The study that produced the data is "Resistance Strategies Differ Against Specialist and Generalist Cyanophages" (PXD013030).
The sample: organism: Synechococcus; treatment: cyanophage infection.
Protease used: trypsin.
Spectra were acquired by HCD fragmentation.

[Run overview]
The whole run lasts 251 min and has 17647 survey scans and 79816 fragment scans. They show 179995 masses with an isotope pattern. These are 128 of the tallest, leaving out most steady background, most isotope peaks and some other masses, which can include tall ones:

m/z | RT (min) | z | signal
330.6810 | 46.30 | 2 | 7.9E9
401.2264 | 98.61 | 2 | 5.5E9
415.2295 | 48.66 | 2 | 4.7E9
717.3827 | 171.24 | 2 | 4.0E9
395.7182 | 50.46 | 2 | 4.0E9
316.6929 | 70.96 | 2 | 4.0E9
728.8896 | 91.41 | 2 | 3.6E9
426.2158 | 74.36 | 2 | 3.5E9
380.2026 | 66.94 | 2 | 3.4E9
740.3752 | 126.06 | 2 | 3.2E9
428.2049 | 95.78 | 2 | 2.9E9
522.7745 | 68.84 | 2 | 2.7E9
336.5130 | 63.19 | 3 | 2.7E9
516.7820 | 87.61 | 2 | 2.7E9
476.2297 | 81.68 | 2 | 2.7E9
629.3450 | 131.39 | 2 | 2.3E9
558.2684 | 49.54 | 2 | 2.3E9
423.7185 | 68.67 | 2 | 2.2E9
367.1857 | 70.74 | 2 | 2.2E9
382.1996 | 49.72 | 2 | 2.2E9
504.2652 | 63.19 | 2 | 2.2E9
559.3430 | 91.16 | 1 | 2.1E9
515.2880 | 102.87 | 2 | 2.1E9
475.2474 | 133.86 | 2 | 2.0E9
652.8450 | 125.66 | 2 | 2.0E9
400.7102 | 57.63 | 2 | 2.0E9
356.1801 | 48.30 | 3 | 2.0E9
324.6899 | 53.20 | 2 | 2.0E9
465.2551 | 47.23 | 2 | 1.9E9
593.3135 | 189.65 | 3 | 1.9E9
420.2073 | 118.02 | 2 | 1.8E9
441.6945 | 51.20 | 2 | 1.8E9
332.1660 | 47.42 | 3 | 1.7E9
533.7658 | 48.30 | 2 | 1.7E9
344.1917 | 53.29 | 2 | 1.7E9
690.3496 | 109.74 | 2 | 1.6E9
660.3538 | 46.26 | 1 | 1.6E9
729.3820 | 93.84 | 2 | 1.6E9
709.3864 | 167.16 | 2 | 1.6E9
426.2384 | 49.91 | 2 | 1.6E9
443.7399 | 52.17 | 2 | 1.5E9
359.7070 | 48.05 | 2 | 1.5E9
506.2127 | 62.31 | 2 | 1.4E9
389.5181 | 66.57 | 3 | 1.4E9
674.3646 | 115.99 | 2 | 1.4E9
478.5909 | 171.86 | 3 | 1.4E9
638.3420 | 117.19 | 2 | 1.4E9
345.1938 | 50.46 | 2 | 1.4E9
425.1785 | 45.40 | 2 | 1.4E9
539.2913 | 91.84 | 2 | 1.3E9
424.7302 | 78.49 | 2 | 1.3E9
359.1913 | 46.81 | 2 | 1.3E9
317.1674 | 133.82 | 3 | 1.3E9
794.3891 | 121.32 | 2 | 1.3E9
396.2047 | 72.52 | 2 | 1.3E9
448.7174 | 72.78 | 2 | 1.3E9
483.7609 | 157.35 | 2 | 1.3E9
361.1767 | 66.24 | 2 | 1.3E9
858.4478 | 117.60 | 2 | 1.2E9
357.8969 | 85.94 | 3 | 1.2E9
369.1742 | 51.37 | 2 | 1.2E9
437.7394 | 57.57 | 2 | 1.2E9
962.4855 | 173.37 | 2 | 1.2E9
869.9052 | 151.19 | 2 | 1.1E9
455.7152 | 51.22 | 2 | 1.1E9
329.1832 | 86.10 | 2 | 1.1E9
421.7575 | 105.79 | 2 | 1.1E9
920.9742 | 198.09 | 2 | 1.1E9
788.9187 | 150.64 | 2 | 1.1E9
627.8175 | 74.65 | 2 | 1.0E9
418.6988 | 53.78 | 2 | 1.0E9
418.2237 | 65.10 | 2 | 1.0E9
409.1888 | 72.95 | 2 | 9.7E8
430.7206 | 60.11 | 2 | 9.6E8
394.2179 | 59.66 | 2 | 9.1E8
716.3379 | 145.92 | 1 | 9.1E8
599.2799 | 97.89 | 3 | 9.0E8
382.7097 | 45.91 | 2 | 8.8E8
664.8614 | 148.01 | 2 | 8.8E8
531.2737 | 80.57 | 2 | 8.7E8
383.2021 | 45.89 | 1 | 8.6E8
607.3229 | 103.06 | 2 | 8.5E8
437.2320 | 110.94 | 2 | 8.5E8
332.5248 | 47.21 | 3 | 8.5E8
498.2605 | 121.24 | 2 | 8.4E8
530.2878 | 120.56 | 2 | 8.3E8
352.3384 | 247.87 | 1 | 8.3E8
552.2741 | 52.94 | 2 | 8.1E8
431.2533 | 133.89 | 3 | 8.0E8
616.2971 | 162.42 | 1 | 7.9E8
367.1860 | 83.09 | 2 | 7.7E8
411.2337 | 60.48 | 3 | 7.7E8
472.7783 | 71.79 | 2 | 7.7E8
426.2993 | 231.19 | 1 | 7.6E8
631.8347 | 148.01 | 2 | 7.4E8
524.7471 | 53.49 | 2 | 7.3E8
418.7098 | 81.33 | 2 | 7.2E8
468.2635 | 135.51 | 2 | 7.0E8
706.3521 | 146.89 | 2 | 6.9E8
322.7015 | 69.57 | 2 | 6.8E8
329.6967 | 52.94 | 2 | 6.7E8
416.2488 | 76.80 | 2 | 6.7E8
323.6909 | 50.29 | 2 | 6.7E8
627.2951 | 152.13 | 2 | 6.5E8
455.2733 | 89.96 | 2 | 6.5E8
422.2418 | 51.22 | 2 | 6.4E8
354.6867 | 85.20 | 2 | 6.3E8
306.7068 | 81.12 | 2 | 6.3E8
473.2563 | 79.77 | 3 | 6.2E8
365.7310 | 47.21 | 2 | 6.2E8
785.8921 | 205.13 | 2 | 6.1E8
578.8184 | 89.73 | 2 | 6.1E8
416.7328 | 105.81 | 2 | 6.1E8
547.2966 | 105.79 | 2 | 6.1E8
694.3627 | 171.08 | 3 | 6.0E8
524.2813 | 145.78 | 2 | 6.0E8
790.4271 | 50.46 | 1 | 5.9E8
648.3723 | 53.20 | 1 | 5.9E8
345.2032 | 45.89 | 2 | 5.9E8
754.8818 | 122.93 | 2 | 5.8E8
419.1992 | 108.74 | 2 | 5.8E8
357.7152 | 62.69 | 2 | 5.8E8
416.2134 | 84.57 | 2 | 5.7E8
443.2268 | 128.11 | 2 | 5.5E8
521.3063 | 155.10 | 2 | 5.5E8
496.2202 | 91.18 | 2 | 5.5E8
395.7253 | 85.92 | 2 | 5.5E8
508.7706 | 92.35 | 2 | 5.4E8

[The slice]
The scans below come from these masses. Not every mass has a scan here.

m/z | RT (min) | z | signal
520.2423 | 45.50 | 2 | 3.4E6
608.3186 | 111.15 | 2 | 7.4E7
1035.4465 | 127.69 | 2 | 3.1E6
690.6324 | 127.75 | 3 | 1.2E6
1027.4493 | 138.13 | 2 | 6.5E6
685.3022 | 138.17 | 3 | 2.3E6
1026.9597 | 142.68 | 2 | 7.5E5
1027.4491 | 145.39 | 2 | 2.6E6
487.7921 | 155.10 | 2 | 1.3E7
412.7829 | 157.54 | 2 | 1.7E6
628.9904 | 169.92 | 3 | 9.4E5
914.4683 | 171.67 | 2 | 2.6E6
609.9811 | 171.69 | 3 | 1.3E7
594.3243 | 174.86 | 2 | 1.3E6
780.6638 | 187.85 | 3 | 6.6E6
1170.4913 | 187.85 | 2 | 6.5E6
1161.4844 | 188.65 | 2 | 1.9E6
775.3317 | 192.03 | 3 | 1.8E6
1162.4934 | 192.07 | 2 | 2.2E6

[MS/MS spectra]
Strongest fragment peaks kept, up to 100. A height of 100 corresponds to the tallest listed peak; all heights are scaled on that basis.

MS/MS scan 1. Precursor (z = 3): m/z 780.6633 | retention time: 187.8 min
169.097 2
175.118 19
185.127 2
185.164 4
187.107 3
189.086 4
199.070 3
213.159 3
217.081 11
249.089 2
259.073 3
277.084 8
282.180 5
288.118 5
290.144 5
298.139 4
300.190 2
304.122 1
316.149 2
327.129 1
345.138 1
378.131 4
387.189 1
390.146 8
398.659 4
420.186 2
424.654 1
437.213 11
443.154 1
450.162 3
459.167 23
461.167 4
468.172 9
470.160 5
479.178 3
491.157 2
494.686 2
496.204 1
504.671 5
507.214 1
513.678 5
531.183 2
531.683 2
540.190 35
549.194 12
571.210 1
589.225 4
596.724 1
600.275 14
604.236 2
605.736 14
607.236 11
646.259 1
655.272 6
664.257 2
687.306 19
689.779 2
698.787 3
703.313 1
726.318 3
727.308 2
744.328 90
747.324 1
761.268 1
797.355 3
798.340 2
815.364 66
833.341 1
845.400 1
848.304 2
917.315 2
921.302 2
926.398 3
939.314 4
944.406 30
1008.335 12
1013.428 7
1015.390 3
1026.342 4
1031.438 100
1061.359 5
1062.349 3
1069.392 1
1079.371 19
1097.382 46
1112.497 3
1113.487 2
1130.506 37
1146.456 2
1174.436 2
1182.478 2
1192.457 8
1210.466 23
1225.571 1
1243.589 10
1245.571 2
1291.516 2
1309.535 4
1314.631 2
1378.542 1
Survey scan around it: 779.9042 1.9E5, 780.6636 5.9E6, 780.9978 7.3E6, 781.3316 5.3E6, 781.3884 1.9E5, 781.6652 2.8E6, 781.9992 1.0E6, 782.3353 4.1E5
Likeliest peptide: M[Oxidation]ETTQGDC[Carbamidomethyl]SALVSEAGSYFDR (prob. 0.99)
Explained peaks: [(175.12, "y1 +R"), (290.14, "y2 +D"), (437.21, "y3 +F"), (600.28, "y4 +Y"), (687.31, "y5 +S"), (744.33, "y6 +G"), (815.36, "y7 +A"), (944.41, "y8 +E"), (1031.44, "y9 +S"), (1130.51, "y10 +V"), (1243.59, "y11 +L"), (1314.63, "y12 +A"), (277.08, "b2 +M[Oxidation]E"), (378.13, "b3 +T"), (479.18, "b4 +T"), (607.24, "b5 +Q"), (664.26, "b6 +G"), (939.31, "b8 +DC[Carbamidomethyl]"), (1026.34, "b9 +S"), (1097.38, "b10 +A"), (1210.47, "b11 +L"), (1309.54, "b12 +V"), (420.19, "y3-17"), (726.32, "y6-18"), (727.31, "y6-17"), (797.36, "y7-18"), (798.34, "y7-17"), (926.40, "y8-18"), (1013.43, "y9-18"), (507.21, "y9-18^2"), (1112.50, "y10-18"), (1113.49, "y10-17"), (1225.57, "y11-18"), (259.07, "b2-18"), (461.17, "b4-18"), (589.23, "b5-18"), (761.27, "b7-18"), (921.30, "b8-18"), (1008.34, "b9-18"), (1079.37, "b10-18"), (1192.46, "b11-18"), (1291.52, "b12-18"), (249.09, "a2"), (1069.39, "a10"), (1182.48, "a11"), (169.10, "internal VS-18"), (185.13, "internal AL"), (185.16, "internal LV-28"), (187.11, "internal VS"), (189.09, "internal SE-28"), (199.07, "internal SE-18"), (213.16, "internal LV"), (217.08, "internal SE"), (282.18, "internal LVS-18"), (288.12, "internal SEA"), (298.14, "internal VSE-18"), (300.19, "internal LVS"), (316.15, "internal VSE"), (345.14, "internal SEAG"), (387.19, "internal VSEA")]

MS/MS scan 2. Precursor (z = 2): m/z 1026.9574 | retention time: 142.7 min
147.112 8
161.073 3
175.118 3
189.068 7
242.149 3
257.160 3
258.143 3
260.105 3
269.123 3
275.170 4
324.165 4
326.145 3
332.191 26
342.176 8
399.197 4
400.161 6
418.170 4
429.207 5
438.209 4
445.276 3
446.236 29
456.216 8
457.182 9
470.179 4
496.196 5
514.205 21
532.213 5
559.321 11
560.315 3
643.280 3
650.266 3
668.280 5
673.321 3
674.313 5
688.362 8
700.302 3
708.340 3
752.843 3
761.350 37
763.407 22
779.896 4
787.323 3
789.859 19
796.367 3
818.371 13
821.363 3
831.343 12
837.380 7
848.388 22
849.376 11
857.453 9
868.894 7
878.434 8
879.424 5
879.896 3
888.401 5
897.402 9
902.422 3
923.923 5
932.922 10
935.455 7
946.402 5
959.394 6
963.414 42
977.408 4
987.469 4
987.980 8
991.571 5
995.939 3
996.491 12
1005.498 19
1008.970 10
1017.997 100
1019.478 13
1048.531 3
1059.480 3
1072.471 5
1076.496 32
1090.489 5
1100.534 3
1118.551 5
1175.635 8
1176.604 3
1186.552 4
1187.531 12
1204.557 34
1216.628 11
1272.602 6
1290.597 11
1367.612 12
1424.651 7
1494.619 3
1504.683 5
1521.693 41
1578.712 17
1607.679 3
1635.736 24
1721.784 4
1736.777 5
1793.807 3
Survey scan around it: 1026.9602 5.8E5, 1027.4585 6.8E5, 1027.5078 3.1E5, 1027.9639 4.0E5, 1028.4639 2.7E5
Likeliest peptide: GMAGTGGPGYQIDC[Carbamidomethyl]EINGQK (prob. 0.99)
Explained peaks: [(147.11, "y1 +K"), (275.17, "y2 +Q"), (332.19, "y3 +G"), (446.24, "y4 +N"), (559.32, "y5 +I"), (688.36, "y6 +E"), (848.39, "y7 +C[Carbamidomethyl]"), (963.41, "y8 +D"), (1076.50, "y9 +I"), (1204.56, "y10 +Q"), (1367.61, "y11 +Y"), (1424.65, "y12 +G"), (1521.69, "y13 +P"), (761.35, "y13^2"), (1578.71, "y14 +G"), (789.86, "y14^2"), (1635.74, "y15 +G"), (818.37, "y15^2"), (1736.78, "y16 +T"), (868.89, "y16^2"), (1793.81, "y17 +G"), (897.40, "y17^2"), (932.92, "y18^2 +A"), (189.07, "b2 +GM"), (260.11, "b3 +A"), (418.17, "b5 +GT"), (532.21, "b7 +GG"), (977.41, "b11"), (1090.49, "b12 +I"), (1607.68, "b16"), (257.16, "y2-18"), (258.14, "y2-17"), (429.21, "y4-17"), (1059.48, "y9-17"), (1186.55, "y10-18"), (752.84, "y13-17^2"), (888.40, "y17-18^2"), (923.92, "y18-18^2"), (400.16, "b5-18"), (457.18, "b6-18"), (514.21, "b7-18"), (668.28, "b9-18"), (831.34, "b10-18"), (959.39, "b11-18"), (1072.47, "b12-18"), (161.07, "a2"), (242.15, "internal QI"), (269.12, "internal GGPG"), (674.31, "internal PGYQID")]

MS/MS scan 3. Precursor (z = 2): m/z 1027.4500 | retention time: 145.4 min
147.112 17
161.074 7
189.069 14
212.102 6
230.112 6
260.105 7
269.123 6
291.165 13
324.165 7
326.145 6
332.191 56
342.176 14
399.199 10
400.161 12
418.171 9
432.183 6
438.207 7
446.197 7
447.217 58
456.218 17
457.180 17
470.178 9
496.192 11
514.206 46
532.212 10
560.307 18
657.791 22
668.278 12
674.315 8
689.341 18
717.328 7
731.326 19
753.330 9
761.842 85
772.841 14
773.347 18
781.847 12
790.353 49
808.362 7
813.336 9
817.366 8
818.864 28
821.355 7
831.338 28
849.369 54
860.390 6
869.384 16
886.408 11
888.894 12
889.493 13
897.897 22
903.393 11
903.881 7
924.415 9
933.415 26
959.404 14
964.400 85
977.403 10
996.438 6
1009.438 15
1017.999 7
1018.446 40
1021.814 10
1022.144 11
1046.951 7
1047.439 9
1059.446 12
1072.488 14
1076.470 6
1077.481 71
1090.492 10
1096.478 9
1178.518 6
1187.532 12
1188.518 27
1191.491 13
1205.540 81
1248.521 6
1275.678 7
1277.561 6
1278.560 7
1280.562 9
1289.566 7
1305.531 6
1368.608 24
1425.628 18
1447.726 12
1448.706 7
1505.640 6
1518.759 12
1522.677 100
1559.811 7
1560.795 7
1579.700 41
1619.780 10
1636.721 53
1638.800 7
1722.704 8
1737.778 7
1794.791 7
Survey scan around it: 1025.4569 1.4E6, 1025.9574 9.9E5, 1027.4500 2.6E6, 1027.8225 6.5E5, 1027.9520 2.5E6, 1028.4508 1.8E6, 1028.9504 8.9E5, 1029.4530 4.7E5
Against scan 2, this peptide measures about 0.99 Da heavier. Shared peaks include that scan's b2, b3, b5, b7, b11, b12, y1 and y3. Moved by the same mass: that scan's y4 to 447.22, y5 to 560.31, y6 to 689.34, y8 to 964.40, y9 to 1077.48.
Likeliest peptide: GMAGTGGPGYQIDC[Carbamidomethyl]EIN[Deamidated]GQK (prob. 0.99)
Explained peaks: [(147.11, "y1 +K"), (332.19, "y3 +GQ"), (447.22, "y4 +N[Deamidated]"), (560.31, "y5 +I"), (689.34, "y6 +E"), (964.40, "y8 +DC[Carbamidomethyl]"), (1077.48, "y9 +I"), (1368.61, "y11 +YQ"), (1425.63, "y12 +G"), (1522.68, "y13 +P"), (761.84, "y13^2"), (1579.70, "y14 +G"), (790.35, "y14^2"), (1636.72, "y15 +G"), (818.86, "y15^2"), (1737.78, "y16 +T"), (869.38, "y16^2"), (1794.79, "y17 +G"), (897.90, "y17^2"), (933.42, "y18^2 +A"), (189.07, "b2 +GM"), (260.11, "b3 +A"), (418.17, "b5 +GT"), (532.21, "b7 +GG"), (977.40, "b11"), (1090.49, "b12 +I"), (1722.70, "b17"), (1505.64, "y13-17"), (753.33, "y13-17^2"), (781.85, "y14-17^2"), (860.39, "y16-18^2"), (888.89, "y17-18^2"), (924.42, "y18-18^2"), (400.16, "b5-18"), (457.18, "b6-18"), (514.21, "b7-18"), (668.28, "b9-18"), (831.34, "b10-18"), (959.40, "b11-18"), (1072.49, "b12-18"), (161.07, "a2"), (1018.45, "parent-18^2"), (212.10, "internal GGP"), (230.11, "internal AGT"), (269.12, "internal GGPG"), (674.32, "internal PGYQID")]

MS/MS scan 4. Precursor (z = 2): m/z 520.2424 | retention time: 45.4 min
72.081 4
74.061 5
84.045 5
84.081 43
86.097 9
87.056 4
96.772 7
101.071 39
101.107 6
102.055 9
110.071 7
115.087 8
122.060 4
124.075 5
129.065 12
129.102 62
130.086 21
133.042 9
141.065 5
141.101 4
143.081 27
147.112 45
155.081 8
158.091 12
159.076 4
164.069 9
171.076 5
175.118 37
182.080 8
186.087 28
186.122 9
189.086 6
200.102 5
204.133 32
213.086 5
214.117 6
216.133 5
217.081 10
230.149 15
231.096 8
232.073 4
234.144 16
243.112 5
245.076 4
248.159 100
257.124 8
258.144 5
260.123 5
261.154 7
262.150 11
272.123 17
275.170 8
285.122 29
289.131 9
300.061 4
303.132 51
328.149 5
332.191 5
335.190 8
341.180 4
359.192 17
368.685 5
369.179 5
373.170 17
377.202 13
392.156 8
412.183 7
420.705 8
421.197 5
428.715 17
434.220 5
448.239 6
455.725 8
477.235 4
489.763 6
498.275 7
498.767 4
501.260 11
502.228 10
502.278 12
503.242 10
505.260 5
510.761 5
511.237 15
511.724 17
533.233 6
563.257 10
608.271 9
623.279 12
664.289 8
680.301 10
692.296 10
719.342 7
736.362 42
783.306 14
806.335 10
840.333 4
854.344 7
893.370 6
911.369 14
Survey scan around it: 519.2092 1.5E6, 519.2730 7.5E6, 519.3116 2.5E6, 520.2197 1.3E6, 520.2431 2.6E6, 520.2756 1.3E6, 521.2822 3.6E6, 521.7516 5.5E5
Likeliest peptide: RNYEENSK (prob. 0.90)
Explained peaks: [(147.11, "y1 +K"), (234.14, "y2 +S"), (477.24, "y4 +EN"), (434.22, "b3 +RNY"), (563.26, "b4 +E"), (692.30, "b5 +E"), (806.34, "b6 +N"), (893.37, "b7 +S"), (129.10, "y1-18"), (130.09, "y1-17"), (216.13, "y2-18"), (511.24, "parent-18^2"), (511.72, "parent-17^2"), (84.05, "Imm-E-18"), (84.08, "Imm-K-17"), (87.06, "Imm-N"), (101.11, "Imm-K"), (102.06, "Imm-E")]

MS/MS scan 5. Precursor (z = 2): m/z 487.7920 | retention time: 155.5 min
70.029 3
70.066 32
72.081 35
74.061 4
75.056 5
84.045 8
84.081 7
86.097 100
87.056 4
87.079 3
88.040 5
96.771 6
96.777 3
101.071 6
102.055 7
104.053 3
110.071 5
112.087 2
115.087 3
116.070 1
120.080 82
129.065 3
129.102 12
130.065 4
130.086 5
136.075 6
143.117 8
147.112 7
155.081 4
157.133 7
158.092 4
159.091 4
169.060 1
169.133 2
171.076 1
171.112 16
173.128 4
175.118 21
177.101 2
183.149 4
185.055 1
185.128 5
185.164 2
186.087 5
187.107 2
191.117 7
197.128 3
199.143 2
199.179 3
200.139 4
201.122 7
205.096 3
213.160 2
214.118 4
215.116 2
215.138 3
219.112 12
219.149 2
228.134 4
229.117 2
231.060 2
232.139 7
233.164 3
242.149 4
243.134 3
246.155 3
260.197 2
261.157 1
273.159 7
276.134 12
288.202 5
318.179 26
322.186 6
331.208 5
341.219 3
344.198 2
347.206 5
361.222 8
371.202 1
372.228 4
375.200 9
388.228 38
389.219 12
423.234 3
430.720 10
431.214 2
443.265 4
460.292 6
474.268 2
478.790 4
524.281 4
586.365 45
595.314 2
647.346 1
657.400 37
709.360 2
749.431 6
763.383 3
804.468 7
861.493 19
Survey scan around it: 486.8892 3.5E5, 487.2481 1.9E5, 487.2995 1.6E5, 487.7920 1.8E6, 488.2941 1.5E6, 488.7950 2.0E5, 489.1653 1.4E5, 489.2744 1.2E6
Likeliest peptide: LGFAVVGVGR (prob. 0.99)
Explained peaks: [(175.12, "y1 +R"), (232.14, "y2 +G"), (331.21, "y3 +V"), (388.23, "y4 +G"), (586.37, "y6 +VV"), (657.40, "y7 +A"), (804.47, "y8 +F"), (861.49, "y9 +G"), (171.11, "b2 +LG"), (318.18, "b3 +F"), (389.22, "b4 +A"), (158.09, "y1-17"), (371.20, "b4-18"), (143.12, "a2"), (361.22, "a4"), (177.10, "internal GF-28"), (191.12, "internal FA-28"), (199.14, "internal VV"), (205.10, "internal GF"), (214.12, "internal GVG"), (219.11, "internal FA"), (276.13, "internal GFA"), (375.20, "internal GFAV"), (72.08, "Imm-V"), (86.10, "Imm-L/I"), (112.09, "Imm-R-17"), (120.08, "Imm-F")]

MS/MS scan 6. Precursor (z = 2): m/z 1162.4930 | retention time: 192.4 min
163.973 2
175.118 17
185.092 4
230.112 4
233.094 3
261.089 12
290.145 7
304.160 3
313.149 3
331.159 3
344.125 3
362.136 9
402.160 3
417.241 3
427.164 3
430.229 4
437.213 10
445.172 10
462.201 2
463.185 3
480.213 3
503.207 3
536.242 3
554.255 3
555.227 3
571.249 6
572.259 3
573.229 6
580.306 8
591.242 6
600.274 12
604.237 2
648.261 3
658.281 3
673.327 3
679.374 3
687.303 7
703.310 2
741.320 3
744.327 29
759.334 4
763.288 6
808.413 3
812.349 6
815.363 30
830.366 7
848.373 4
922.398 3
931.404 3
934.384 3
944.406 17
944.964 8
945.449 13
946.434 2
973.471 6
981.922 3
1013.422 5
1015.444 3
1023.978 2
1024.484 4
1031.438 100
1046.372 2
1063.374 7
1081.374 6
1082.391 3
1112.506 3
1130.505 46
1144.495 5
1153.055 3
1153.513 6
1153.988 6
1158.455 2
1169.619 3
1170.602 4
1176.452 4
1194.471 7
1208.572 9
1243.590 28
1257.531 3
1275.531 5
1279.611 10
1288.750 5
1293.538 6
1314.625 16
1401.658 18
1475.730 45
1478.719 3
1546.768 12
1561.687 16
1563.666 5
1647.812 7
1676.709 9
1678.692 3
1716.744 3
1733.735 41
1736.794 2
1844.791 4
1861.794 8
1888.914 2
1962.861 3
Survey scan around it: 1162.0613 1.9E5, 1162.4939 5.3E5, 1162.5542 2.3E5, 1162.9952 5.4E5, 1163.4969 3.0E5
Relative to scan 1, the neutral mass is about 16.00 Da lighter. Shared peaks include that scan's y5, y6, y7, y8, y9, y10, y11 and y12. Shifted by that mass: scan 1's b2 to 261.09, b3 to 362.14, b4 to 463.19, b5 to 591.24, b6 to 648.26.
Likeliest peptide: METTQGDC[Carbamidomethyl]SALVSEAGSYFDR (prob. 0.99)
Explained peaks: [(175.12, "y1 +R"), (290.15, "y2 +D"), (437.21, "y3 +F"), (600.27, "y4 +Y"), (687.30, "y5 +S"), (744.33, "y6 +G"), (815.36, "y7 +A"), (944.41, "y8 +E"), (1031.44, "y9 +S"), (1130.51, "y10 +V"), (1243.59, "y11 +L"), (1314.63, "y12 +A"), (1401.66, "y13 +S"), (1561.69, "y14 +C[Carbamidomethyl]"), (1676.71, "y15 +D"), (1733.74, "y16 +G"), (1861.79, "y17 +Q"), (931.40, "y17^2"), (981.92, "y18^2 +T"), (261.09, "b2 +ME"), (362.14, "b3 +T"), (463.19, "b4 +T"), (591.24, "b5 +Q"), (648.26, "b6 +G"), (763.29, "b7 +D"), (1194.47, "b11"), (1293.54, "b12 +V"), (1013.42, "y9-18"), (922.40, "y17-18^2"), (344.13, "b3-18"), (445.17, "b4-18"), (573.23, "b5-18"), (1063.37, "b10-18"), (1176.45, "b11-18"), (1275.53, "b12-18"), (233.09, "a2"), (230.11, "internal TQ"), (313.15, "internal TTQ-18"), (331.16, "internal TTQ"), (402.16, "internal TQGD")]

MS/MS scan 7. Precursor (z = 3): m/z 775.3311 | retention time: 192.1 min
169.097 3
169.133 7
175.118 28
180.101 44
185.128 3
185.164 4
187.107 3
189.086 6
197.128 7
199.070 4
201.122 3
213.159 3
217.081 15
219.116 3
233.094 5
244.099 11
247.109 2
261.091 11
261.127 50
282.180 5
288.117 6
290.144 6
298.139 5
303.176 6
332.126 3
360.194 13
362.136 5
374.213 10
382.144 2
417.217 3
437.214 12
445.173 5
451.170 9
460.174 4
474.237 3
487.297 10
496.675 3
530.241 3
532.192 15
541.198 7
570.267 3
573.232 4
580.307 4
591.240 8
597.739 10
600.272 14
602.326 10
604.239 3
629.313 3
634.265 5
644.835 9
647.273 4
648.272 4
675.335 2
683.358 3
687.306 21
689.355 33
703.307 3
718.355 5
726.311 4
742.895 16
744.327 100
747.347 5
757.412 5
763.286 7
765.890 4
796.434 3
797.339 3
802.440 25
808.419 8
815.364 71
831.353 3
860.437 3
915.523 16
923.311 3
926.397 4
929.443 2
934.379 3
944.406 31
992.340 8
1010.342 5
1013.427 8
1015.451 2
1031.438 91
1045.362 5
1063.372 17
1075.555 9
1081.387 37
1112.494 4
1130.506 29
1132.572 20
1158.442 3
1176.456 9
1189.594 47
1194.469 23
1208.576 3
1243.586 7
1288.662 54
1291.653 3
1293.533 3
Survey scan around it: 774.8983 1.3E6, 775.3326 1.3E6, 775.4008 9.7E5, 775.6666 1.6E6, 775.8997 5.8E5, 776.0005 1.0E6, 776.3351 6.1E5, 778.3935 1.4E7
Same neutral mass as scan 6, at another charge and at about the same time. The peaks in common include scan 6's y4, y5, y6, y7, y8, y9, y10 and y11.
Likeliest peptide: METTQGDC[Carbamidomethyl]SALVSEAGSYFDR (prob. 0.99)
Explained peaks: [(175.12, "y1 +R"), (290.14, "y2 +D"), (437.21, "y3 +F"), (600.27, "y4 +Y"), (687.31, "y5 +S"), (744.33, "y6 +G"), (815.36, "y7 +A"), (944.41, "y8 +E"), (1031.44, "y9 +S"), (1130.51, "y10 +V"), (1243.59, "y11 +L"), (261.09, "b2 +ME"), (362.14, "b3 +T"), (591.24, "b5 +TQ"), (763.29, "b7 +GD"), (923.31, "b8 +C[Carbamidomethyl]"), (1010.34, "b9 +S"), (1081.39, "b10 +A"), (1194.47, "b11 +L"), (1293.53, "b12 +V"), (726.31, "y6-18"), (926.40, "y8-18"), (1013.43, "y9-18"), (1112.49, "y10-18"), (445.17, "b4-18"), (573.23, "b5-18"), (992.34, "b9-18"), (1063.37, "b10-18"), (1176.46, "b11-18"), (233.09, "a2"), (169.10, "internal VS-18"), (185.13, "internal AL"), (185.16, "internal LV-28"), (187.11, "internal VS"), (189.09, "internal SE-28"), (199.07, "internal SE-18"), (213.16, "internal LV"), (217.08, "internal SE"), (288.12, "internal SEA")]
Another precursor seems to contribute: LM[Oxidation]VGGC[Carbamidomethyl]LLSDLAQR, 2+, precursor 774.90. Ions: b2 261.13, y2 303.18, b3 360.19, y3 374.21, b4 417.22, b5 474.24, y4 487.30, y5 602.33, b6 634.27, y6 689.36, b7 747.35, y7 802.44, b8 860.44, y8 915.52, y9 1075.56, y10 1132.57, y11 1189.59, y12 1288.66

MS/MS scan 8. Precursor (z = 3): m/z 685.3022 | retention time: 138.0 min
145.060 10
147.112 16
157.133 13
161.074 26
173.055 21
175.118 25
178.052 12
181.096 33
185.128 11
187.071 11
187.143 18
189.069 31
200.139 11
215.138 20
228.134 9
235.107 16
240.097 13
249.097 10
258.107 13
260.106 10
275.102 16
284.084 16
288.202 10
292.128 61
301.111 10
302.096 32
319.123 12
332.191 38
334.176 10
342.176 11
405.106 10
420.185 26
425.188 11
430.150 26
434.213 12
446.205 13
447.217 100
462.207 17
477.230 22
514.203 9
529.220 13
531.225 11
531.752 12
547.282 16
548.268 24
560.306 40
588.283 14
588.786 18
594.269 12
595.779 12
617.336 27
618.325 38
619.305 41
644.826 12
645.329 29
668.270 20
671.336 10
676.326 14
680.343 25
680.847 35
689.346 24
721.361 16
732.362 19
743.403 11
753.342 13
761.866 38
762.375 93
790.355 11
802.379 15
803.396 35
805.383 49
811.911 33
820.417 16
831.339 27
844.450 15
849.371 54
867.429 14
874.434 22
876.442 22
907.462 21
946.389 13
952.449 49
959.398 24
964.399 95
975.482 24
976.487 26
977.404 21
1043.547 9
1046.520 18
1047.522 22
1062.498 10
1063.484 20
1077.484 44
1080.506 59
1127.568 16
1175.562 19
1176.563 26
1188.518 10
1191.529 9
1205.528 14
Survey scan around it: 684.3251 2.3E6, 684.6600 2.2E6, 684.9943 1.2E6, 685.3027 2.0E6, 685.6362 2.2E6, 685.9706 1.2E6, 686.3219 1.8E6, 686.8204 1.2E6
The same neutral mass as scan 3, at another charge, but 7 min earlier. Recurring here: scan 3's y1, y3, y4, y5, y6, y8, y9 and y14^2.
Likeliest peptide: GMAGTGGPGYQIDC[Carbamidomethyl]EIN[Deamidated]GQK (prob. 0.99)
Explained peaks: [(147.11, "y1 +K"), (332.19, "y3 +GQ"), (447.22, "y4 +N[Deamidated]"), (560.31, "y5 +I"), (689.35, "y6 +E"), (425.19, "y7^2 +C[Carbamidomethyl]"), (964.40, "y8 +D"), (1077.48, "y9 +I"), (790.36, "y14^2"), (189.07, "b2 +GM"), (260.11, "b3 +A"), (977.40, "b11"), (1205.53, "b13 +ID"), (671.34, "y6-18"), (946.39, "y8-18"), (594.27, "y10-18^2"), (514.20, "b7-18"), (831.34, "b10-18"), (959.40, "b11-18"), (161.07, "a2"), (301.11, "internal N[Deamidated]GQ"), (405.11, "internal DC[Carbamidomethyl]E"), (446.21, "internal PGYQ")]

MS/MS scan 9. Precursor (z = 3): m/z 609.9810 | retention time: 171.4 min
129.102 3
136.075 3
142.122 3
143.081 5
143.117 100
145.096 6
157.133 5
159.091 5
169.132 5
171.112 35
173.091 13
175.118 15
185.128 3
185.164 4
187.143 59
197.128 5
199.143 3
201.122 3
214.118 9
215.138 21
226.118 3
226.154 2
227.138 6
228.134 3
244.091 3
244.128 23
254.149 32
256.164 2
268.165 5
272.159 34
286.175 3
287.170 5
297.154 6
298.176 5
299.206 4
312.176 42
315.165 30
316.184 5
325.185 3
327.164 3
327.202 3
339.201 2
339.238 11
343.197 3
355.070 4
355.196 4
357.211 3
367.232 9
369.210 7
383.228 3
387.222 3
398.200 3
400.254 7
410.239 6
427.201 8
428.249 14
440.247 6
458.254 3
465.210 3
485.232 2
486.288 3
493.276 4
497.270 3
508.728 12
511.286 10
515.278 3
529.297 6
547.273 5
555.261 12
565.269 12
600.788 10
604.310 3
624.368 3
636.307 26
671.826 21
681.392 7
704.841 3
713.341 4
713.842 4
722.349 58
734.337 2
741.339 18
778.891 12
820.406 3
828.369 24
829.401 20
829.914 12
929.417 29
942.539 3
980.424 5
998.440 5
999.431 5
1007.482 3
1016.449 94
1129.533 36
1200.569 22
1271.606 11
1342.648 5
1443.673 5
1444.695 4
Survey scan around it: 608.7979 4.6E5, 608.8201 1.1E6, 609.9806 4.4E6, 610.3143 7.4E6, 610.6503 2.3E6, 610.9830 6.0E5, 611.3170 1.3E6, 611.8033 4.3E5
Likeliest peptide: GITITAAAISTSWQDHR (prob. 0.99)
Explained peaks: [(175.12, "y1 +R"), (312.18, "y2 +H"), (427.20, "y3 +D"), (555.26, "y4 +Q"), (741.34, "y5 +W"), (828.37, "y6 +S"), (929.42, "y7 +T"), (465.21, "y7^2"), (1016.45, "y8 +S"), (508.73, "y8^2"), (1129.53, "y9 +I"), (565.27, "y9^2"), (1200.57, "y10 +A"), (600.79, "y10^2"), (1271.61, "y11 +A"), (636.31, "y11^2"), (1342.65, "y12 +A"), (671.83, "y12^2"), (722.35, "y13^2 +T"), (778.89, "y14^2 +I"), (171.11, "b2 +GI"), (272.16, "b3 +T"), (486.29, "b5 +IT"), (998.44, "y8-18"), (999.43, "y8-17"), (713.34, "y13-18^2"), (713.84, "y13-17^2"), (820.41, "y15-18^2"), (254.15, "b3-18"), (367.23, "b4-18"), (681.39, "b8-18"), (143.12, "a2"), (604.31, "parent-17^3"), (143.08, "internal AA"), (145.10, "internal TA-28"), (157.13, "internal AI-28"), (173.09, "internal TA"), (185.13, "internal AI"), (187.14, "internal IT-28"), (197.13, "internal IT-18"), (201.12, "internal IS"), (214.12, "internal AAA"), (215.14, "internal IT"), (226.12, "internal TAA-18"), (244.09, "internal QD"), (244.13, "internal TAA"), (256.16, "internal AAI"), (268.17, "internal ITA-18"), (286.18, "internal ITA"), (298.18, "internal TIT-18"), (315.17, "internal TAAA"), (316.18, "internal TIT"), (327.20, "internal AAAI"), (343.20, "internal AAIS"), (357.21, "internal ITAA"), (387.22, "internal TITA"), (159.09, "Imm-W")]

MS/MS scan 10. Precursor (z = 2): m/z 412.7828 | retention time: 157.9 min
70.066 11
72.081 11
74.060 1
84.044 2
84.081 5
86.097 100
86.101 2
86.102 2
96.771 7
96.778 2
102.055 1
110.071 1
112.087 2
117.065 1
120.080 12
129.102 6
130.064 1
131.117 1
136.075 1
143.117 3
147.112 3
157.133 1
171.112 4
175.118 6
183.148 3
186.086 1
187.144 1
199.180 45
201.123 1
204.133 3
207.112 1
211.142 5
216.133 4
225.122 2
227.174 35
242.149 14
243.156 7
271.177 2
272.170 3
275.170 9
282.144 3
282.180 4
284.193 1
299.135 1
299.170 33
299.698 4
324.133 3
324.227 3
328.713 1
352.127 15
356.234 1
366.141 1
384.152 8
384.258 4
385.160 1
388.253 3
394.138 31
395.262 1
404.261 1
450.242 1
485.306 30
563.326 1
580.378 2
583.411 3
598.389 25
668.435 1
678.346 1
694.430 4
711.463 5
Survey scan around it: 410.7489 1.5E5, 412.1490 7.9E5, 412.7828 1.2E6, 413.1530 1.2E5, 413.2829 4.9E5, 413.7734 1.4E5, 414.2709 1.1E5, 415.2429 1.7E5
Likeliest peptide: LLLPLAGK (prob. 0.99)
Explained peaks: [(147.11, "y1 +K"), (204.13, "y2 +G"), (275.17, "y3 +A"), (388.25, "y4 +L"), (485.31, "y5 +P"), (243.16, "y5^2"), (598.39, "y6 +L"), (299.70, "y6^2"), (227.17, "b2 +LL"), (129.10, "y1-18"), (199.18, "a2"), (183.15, "internal LP-28"), (211.14, "internal LP"), (242.15, "internal LAG"), (282.18, "internal PLA"), (324.23, "internal LLP"), (395.26, "internal LPLA"), (70.07, "Imm-P"), (84.08, "Imm-K-17"), (86.10, "Imm-L/I")]

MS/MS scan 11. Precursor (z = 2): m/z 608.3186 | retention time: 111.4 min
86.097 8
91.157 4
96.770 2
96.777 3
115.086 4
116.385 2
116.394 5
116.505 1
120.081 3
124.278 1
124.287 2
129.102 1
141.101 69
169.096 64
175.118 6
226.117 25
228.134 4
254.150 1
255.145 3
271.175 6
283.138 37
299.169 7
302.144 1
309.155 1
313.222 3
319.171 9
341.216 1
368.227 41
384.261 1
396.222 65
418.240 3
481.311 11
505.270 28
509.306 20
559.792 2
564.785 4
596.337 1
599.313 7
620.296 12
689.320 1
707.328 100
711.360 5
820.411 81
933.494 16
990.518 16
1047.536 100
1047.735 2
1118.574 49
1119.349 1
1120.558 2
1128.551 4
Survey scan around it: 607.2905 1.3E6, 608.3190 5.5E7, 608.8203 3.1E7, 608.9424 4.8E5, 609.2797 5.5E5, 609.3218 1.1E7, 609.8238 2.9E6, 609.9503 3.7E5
Likeliest peptide: PAGGLISDSVGSR (prob. 0.99)
Explained peaks: [(175.12, "y1 +R"), (319.17, "y3 +GS"), (418.24, "y4 +V"), (505.27, "y5 +S"), (620.30, "y6 +D"), (707.33, "y7 +S"), (820.41, "y8 +I"), (933.49, "y9 +L"), (990.52, "y10 +G"), (1047.54, "y11 +G"), (1118.57, "y12 +A"), (559.79, "y12^2"), (169.10, "b2 +PA"), (226.12, "b3 +G"), (283.14, "b4 +G"), (396.22, "b5 +L"), (509.31, "b6 +I"), (596.34, "b7 +S"), (711.36, "b8 +D"), (302.14, "y3-17"), (689.32, "y7-18"), (141.10, "a2"), (255.15, "a4"), (368.23, "a5"), (481.31, "a6"), (599.31, "parent-18^2"), (228.13, "internal GGL"), (299.17, "internal AGGL"), (341.22, "internal GGLI"), (86.10, "Imm-L/I")]

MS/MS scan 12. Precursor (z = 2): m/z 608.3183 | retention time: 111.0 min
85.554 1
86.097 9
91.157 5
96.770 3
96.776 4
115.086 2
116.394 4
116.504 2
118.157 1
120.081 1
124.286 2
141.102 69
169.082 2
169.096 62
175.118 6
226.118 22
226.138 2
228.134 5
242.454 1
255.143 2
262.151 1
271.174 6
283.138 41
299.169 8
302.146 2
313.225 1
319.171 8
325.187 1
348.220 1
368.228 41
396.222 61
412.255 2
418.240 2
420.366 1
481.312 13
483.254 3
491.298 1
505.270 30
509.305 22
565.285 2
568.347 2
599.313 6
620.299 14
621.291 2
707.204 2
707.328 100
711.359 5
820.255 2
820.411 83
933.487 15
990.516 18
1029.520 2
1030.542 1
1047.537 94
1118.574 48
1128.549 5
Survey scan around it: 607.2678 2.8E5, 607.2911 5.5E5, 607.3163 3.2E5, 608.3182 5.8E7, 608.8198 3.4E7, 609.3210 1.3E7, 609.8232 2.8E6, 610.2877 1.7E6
The same precursor as scan 11 and at about the same time. The peaks in common include scan 11's y5, y6, y7, y8, y9, y10, y11 and y12.
Likeliest peptide: PAGGLISDSVGSR (prob. 0.99)
Explained peaks: [(175.12, "y1 +R"), (262.15, "y2 +S"), (319.17, "y3 +G"), (418.24, "y4 +V"), (505.27, "y5 +S"), (620.30, "y6 +D"), (707.33, "y7 +S"), (820.41, "y8 +I"), (933.49, "y9 +L"), (990.52, "y10 +G"), (1047.54, "y11 +G"), (1118.57, "y12 +A"), (169.10, "b2 +PA"), (226.12, "b3 +G"), (283.14, "b4 +G"), (396.22, "b5 +L"), (509.31, "b6 +I"), (711.36, "b8 +SD"), (302.15, "y3-17"), (1029.52, "y11-18"), (491.30, "b6-18"), (141.10, "a2"), (255.14, "a4"), (368.23, "a5"), (481.31, "a6"), (599.31, "parent-18^2"), (228.13, "internal GGL"), (299.17, "internal AGGL"), (86.10, "Imm-L/I")]

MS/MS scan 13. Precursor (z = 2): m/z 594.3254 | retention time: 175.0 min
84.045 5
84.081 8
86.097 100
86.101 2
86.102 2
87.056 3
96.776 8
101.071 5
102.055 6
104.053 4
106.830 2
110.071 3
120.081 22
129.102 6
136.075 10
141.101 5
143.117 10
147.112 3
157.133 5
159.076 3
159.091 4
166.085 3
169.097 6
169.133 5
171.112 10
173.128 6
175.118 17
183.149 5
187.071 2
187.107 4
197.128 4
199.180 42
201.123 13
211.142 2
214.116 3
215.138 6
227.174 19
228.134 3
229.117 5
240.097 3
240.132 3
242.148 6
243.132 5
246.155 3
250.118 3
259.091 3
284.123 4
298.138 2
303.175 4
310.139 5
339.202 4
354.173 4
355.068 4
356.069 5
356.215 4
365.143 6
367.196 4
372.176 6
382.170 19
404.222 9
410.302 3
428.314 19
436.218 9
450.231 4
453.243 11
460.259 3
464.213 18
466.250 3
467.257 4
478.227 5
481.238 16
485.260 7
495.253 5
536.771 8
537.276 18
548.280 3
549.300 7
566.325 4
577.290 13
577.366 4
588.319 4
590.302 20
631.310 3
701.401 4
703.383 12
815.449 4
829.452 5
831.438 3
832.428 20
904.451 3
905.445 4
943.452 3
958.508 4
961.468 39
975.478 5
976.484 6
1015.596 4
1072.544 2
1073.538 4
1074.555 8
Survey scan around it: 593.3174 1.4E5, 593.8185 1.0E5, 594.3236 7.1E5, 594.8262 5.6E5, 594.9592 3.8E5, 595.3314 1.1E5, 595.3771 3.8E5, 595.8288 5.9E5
Likeliest peptide: LLEELWTQR (prob. 0.99)
Explained peaks: [(175.12, "y1 +R"), (303.18, "y2 +Q"), (404.22, "y3 +T"), (590.30, "y4 +W"), (703.38, "y5 +L"), (832.43, "y6 +E"), (961.47, "y7 +E"), (481.24, "y7^2"), (1074.56, "y8 +L"), (227.17, "b2 +LL"), (356.22, "b3 +E"), (485.26, "b4 +E"), (943.45, "y7-18"), (199.18, "a2"), (215.14, "internal LE-28"), (243.13, "internal LE"), (259.09, "internal EE"), (372.18, "internal LEE"), (84.05, "Imm-E-18"), (86.10, "Imm-L/I"), (101.07, "Imm-Q"), (102.06, "Imm-E"), (159.09, "Imm-W")]

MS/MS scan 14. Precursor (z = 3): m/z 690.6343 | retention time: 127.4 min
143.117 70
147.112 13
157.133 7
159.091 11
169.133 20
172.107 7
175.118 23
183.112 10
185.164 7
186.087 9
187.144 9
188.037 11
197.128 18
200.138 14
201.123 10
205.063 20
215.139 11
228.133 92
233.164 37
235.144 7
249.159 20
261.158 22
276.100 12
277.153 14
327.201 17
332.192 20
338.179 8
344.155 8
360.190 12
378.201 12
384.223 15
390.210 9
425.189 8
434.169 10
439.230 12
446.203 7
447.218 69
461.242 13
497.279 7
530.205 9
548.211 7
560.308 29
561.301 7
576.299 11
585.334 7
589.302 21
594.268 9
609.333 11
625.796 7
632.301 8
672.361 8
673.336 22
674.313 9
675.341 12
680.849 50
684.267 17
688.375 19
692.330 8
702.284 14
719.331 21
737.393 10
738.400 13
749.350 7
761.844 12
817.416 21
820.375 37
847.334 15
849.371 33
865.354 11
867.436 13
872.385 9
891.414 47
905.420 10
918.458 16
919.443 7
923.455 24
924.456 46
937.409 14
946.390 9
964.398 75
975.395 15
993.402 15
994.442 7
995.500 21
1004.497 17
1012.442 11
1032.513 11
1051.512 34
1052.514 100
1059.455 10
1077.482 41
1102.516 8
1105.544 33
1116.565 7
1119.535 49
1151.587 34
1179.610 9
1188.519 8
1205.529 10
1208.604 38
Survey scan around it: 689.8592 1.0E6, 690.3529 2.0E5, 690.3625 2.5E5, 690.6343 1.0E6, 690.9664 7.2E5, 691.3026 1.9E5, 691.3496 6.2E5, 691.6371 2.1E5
Against scan 3, this peptide measures about 16.00 Da heavier. Shared peaks include scan 3's y1, y3, y4, y5, y8, y9 and y13^2. Shifted by that mass: scan 3's b2 to 205.06, b3 to 276.10, b5 to 434.17, b7 to 548.21, b11 to 993.40.
Likeliest peptide: GM[Oxidation]AGTGGPGYQIDC[Carbamidomethyl]EIN[Deamidated]GQK (prob. 0.99)
Explained peaks: [(147.11, "y1 +K"), (332.19, "y3 +GQ"), (447.22, "y4 +N[Deamidated]"), (560.31, "y5 +I"), (849.37, "y7 +C[Carbamidomethyl]E"), (425.19, "y7^2"), (964.40, "y8 +D"), (1077.48, "y9 +I"), (1205.53, "y10 +Q"), (761.84, "y13^2 +PGY"), (205.06, "b2 +GM[Oxidation]"), (276.10, "b3 +A"), (434.17, "b5 +GT"), (548.21, "b7 +GG"), (702.28, "b9 +PG"), (865.35, "b10 +Y"), (993.40, "b11 +Q"), (946.39, "y8-18"), (1188.52, "y10-17"), (594.27, "y10-18^2"), (530.21, "b7-18"), (684.27, "b9-18"), (847.33, "b10-18"), (975.40, "b11-18"), (446.20, "internal PGYQ"), (674.31, "internal PGYQID")]

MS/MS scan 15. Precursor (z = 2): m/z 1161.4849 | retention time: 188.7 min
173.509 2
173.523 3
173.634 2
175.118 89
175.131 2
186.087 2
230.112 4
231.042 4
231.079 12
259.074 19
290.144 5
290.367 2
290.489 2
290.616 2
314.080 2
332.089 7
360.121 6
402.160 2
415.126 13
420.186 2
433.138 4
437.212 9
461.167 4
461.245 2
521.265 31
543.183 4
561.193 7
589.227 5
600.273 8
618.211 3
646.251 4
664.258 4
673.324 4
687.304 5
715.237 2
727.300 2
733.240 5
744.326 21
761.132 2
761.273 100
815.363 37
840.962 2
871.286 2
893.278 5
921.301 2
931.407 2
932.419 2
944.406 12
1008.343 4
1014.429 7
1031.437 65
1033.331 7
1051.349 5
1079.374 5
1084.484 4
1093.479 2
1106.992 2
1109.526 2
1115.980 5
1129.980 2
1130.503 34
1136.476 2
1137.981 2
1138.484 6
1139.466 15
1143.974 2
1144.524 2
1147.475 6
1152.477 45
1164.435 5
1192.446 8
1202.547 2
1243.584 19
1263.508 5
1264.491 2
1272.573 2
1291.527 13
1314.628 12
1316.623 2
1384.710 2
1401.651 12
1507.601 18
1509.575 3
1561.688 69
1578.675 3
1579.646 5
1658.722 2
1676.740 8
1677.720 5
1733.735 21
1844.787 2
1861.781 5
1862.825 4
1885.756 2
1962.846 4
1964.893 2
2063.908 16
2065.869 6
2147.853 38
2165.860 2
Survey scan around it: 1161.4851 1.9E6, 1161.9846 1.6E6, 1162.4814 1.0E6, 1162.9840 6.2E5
Relative to scan 1, the neutral mass is about 18.01 Da lighter. The peaks in common include scan 1's y5, y6, y7, y8, y9, y10, y11 and y12. Moved by the same mass: that scan's b2 to 259.07, b3 to 360.12, b4 to 461.17, b5 to 589.23, b6 to 646.25.
Likeliest peptide: M[Oxidation]E[Dehydrated]TTQGDC[Carbamidomethyl]SALVSEAGSYFDR (prob. 0.90)
Explained peaks: [(175.12, "y1 +R"), (290.14, "y2 +D"), (437.21, "y3 +F"), (600.27, "y4 +Y"), (687.30, "y5 +S"), (744.33, "y6 +G"), (815.36, "y7 +A"), (944.41, "y8 +E"), (1031.44, "y9 +S"), (1130.50, "y10 +V"), (1243.58, "y11 +L"), (1314.63, "y12 +A"), (1401.65, "y13 +S"), (1561.69, "y14 +C[Carbamidomethyl]"), (1676.74, "y15 +D"), (1733.74, "y16 +G"), (1861.78, "y17 +Q"), (931.41, "y17^2"), (1962.85, "y18 +T"), (2063.91, "y19 +T"), (259.07, "b2 +M[Oxidation]E[Dehydrated]"), (360.12, "b3 +T"), (461.17, "b4 +T"), (589.23, "b5 +Q"), (646.25, "b6 +G"), (761.27, "b7 +D"), (921.30, "b8 +C[Carbamidomethyl]"), (1008.34, "b9 +S"), (1079.37, "b10 +A"), (1192.45, "b11 +L"), (1291.53, "b12 +V"), (1507.60, "b14 +SE"), (1885.76, "b18"), (2147.85, "b20 +FD"), (420.19, "y3-17"), (727.30, "y6-17"), (1658.72, "y15-18"), (1844.79, "y17-17"), (231.08, "a2"), (1152.48, "parent-18^2"), (186.09, "internal QG"), (230.11, "internal TQ"), (402.16, "internal TQGD")]

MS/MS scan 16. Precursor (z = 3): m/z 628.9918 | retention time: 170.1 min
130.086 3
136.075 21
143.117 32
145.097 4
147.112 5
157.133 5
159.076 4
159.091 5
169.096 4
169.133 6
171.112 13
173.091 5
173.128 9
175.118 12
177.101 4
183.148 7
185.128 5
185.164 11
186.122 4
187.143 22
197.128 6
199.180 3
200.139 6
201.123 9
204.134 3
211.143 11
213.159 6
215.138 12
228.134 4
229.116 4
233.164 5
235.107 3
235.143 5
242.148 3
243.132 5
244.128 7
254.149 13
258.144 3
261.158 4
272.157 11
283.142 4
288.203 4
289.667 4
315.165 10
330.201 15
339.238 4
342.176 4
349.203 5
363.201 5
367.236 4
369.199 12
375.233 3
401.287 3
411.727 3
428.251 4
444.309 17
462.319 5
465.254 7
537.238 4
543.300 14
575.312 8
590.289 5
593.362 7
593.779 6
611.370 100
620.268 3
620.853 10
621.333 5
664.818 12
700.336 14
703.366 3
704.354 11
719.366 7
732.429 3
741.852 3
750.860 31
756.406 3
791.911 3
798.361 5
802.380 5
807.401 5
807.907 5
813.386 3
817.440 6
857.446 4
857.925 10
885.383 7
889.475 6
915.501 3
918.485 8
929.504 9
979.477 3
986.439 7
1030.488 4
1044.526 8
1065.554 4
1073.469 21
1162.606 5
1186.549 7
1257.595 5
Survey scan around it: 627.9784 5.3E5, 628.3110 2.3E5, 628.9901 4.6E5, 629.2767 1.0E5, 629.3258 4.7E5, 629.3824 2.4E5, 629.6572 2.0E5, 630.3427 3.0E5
Against scan 9, the neutral mass is about 57.03 Da heavier. Shared peaks include scan 9's b2, b3 and y1. Shifted by that mass, divided by the ion's charge: that scan's y2 to 369.20, y5 to 798.36, y7 to 986.44, y8 to 1073.47, y8^2 to 537.24.
Likeliest peptide: GITITAAAISTSWQDH[Carbamidomethyl]R (prob. 0.75)
Explained peaks: [(175.12, "y1 +R"), (369.20, "y2 +H[Carbamidomethyl]"), (798.36, "y5 +WQD"), (986.44, "y7 +TS"), (1073.47, "y8 +S"), (537.24, "y8^2"), (1186.55, "y9 +I"), (593.78, "y9^2"), (1257.60, "y10 +A"), (664.82, "y11^2 +A"), (700.34, "y12^2 +A"), (750.86, "y13^2 +T"), (807.40, "y14^2 +I"), (857.93, "y15^2 +T"), (171.11, "b2 +GI"), (272.16, "b3 +T"), (741.85, "y13-18^2"), (254.15, "b3-18"), (367.24, "b4-18"), (143.12, "a2"), (244.13, "internal TAA"), (315.17, "internal TAAA"), (159.09, "Imm-W"), (807.91, "y14^2 M+1")]

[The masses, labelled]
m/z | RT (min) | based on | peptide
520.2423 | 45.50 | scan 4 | RNYEENSK
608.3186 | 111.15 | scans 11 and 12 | PAGGLISDSVGSR
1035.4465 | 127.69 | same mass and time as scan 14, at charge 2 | GM[Oxidation]AGTGGPGYQIDC[Carbamidomethyl]EIN[Deamidated]GQK
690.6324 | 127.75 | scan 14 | GM[Oxidation]AGTGGPGYQIDC[Carbamidomethyl]EIN[Deamidated]GQK
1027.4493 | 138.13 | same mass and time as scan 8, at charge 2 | GMAGTGGPGYQIDC[Carbamidomethyl]EIN[Deamidated]GQK
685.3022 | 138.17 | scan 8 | GMAGTGGPGYQIDC[Carbamidomethyl]EIN[Deamidated]GQK
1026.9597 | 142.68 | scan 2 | GMAGTGGPGYQIDC[Carbamidomethyl]EINGQK
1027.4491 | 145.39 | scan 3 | GMAGTGGPGYQIDC[Carbamidomethyl]EIN[Deamidated]GQK
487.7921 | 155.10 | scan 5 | LGFAVVGVGR
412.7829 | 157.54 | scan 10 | LLLPLAGK
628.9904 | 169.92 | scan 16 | GITITAAAISTSWQDH[Carbamidomethyl]R (uncertain)
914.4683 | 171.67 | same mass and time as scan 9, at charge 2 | GITITAAAISTSWQDHR
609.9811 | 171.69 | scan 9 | GITITAAAISTSWQDHR
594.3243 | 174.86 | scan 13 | LLEELWTQR
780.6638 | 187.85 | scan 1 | M[Oxidation]ETTQGDC[Carbamidomethyl]SALVSEAGSYFDR
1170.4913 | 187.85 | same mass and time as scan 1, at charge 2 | M[Oxidation]ETTQGDC[Carbamidomethyl]SALVSEAGSYFDR
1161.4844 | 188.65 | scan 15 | M[Oxidation]E[Dehydrated]TTQGDC[Carbamidomethyl]SALVSEAGSYFDR
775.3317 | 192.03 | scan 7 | METTQGDC[Carbamidomethyl]SALVSEAGSYFDR
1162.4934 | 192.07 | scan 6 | METTQGDC[Carbamidomethyl]SALVSEAGSYFDR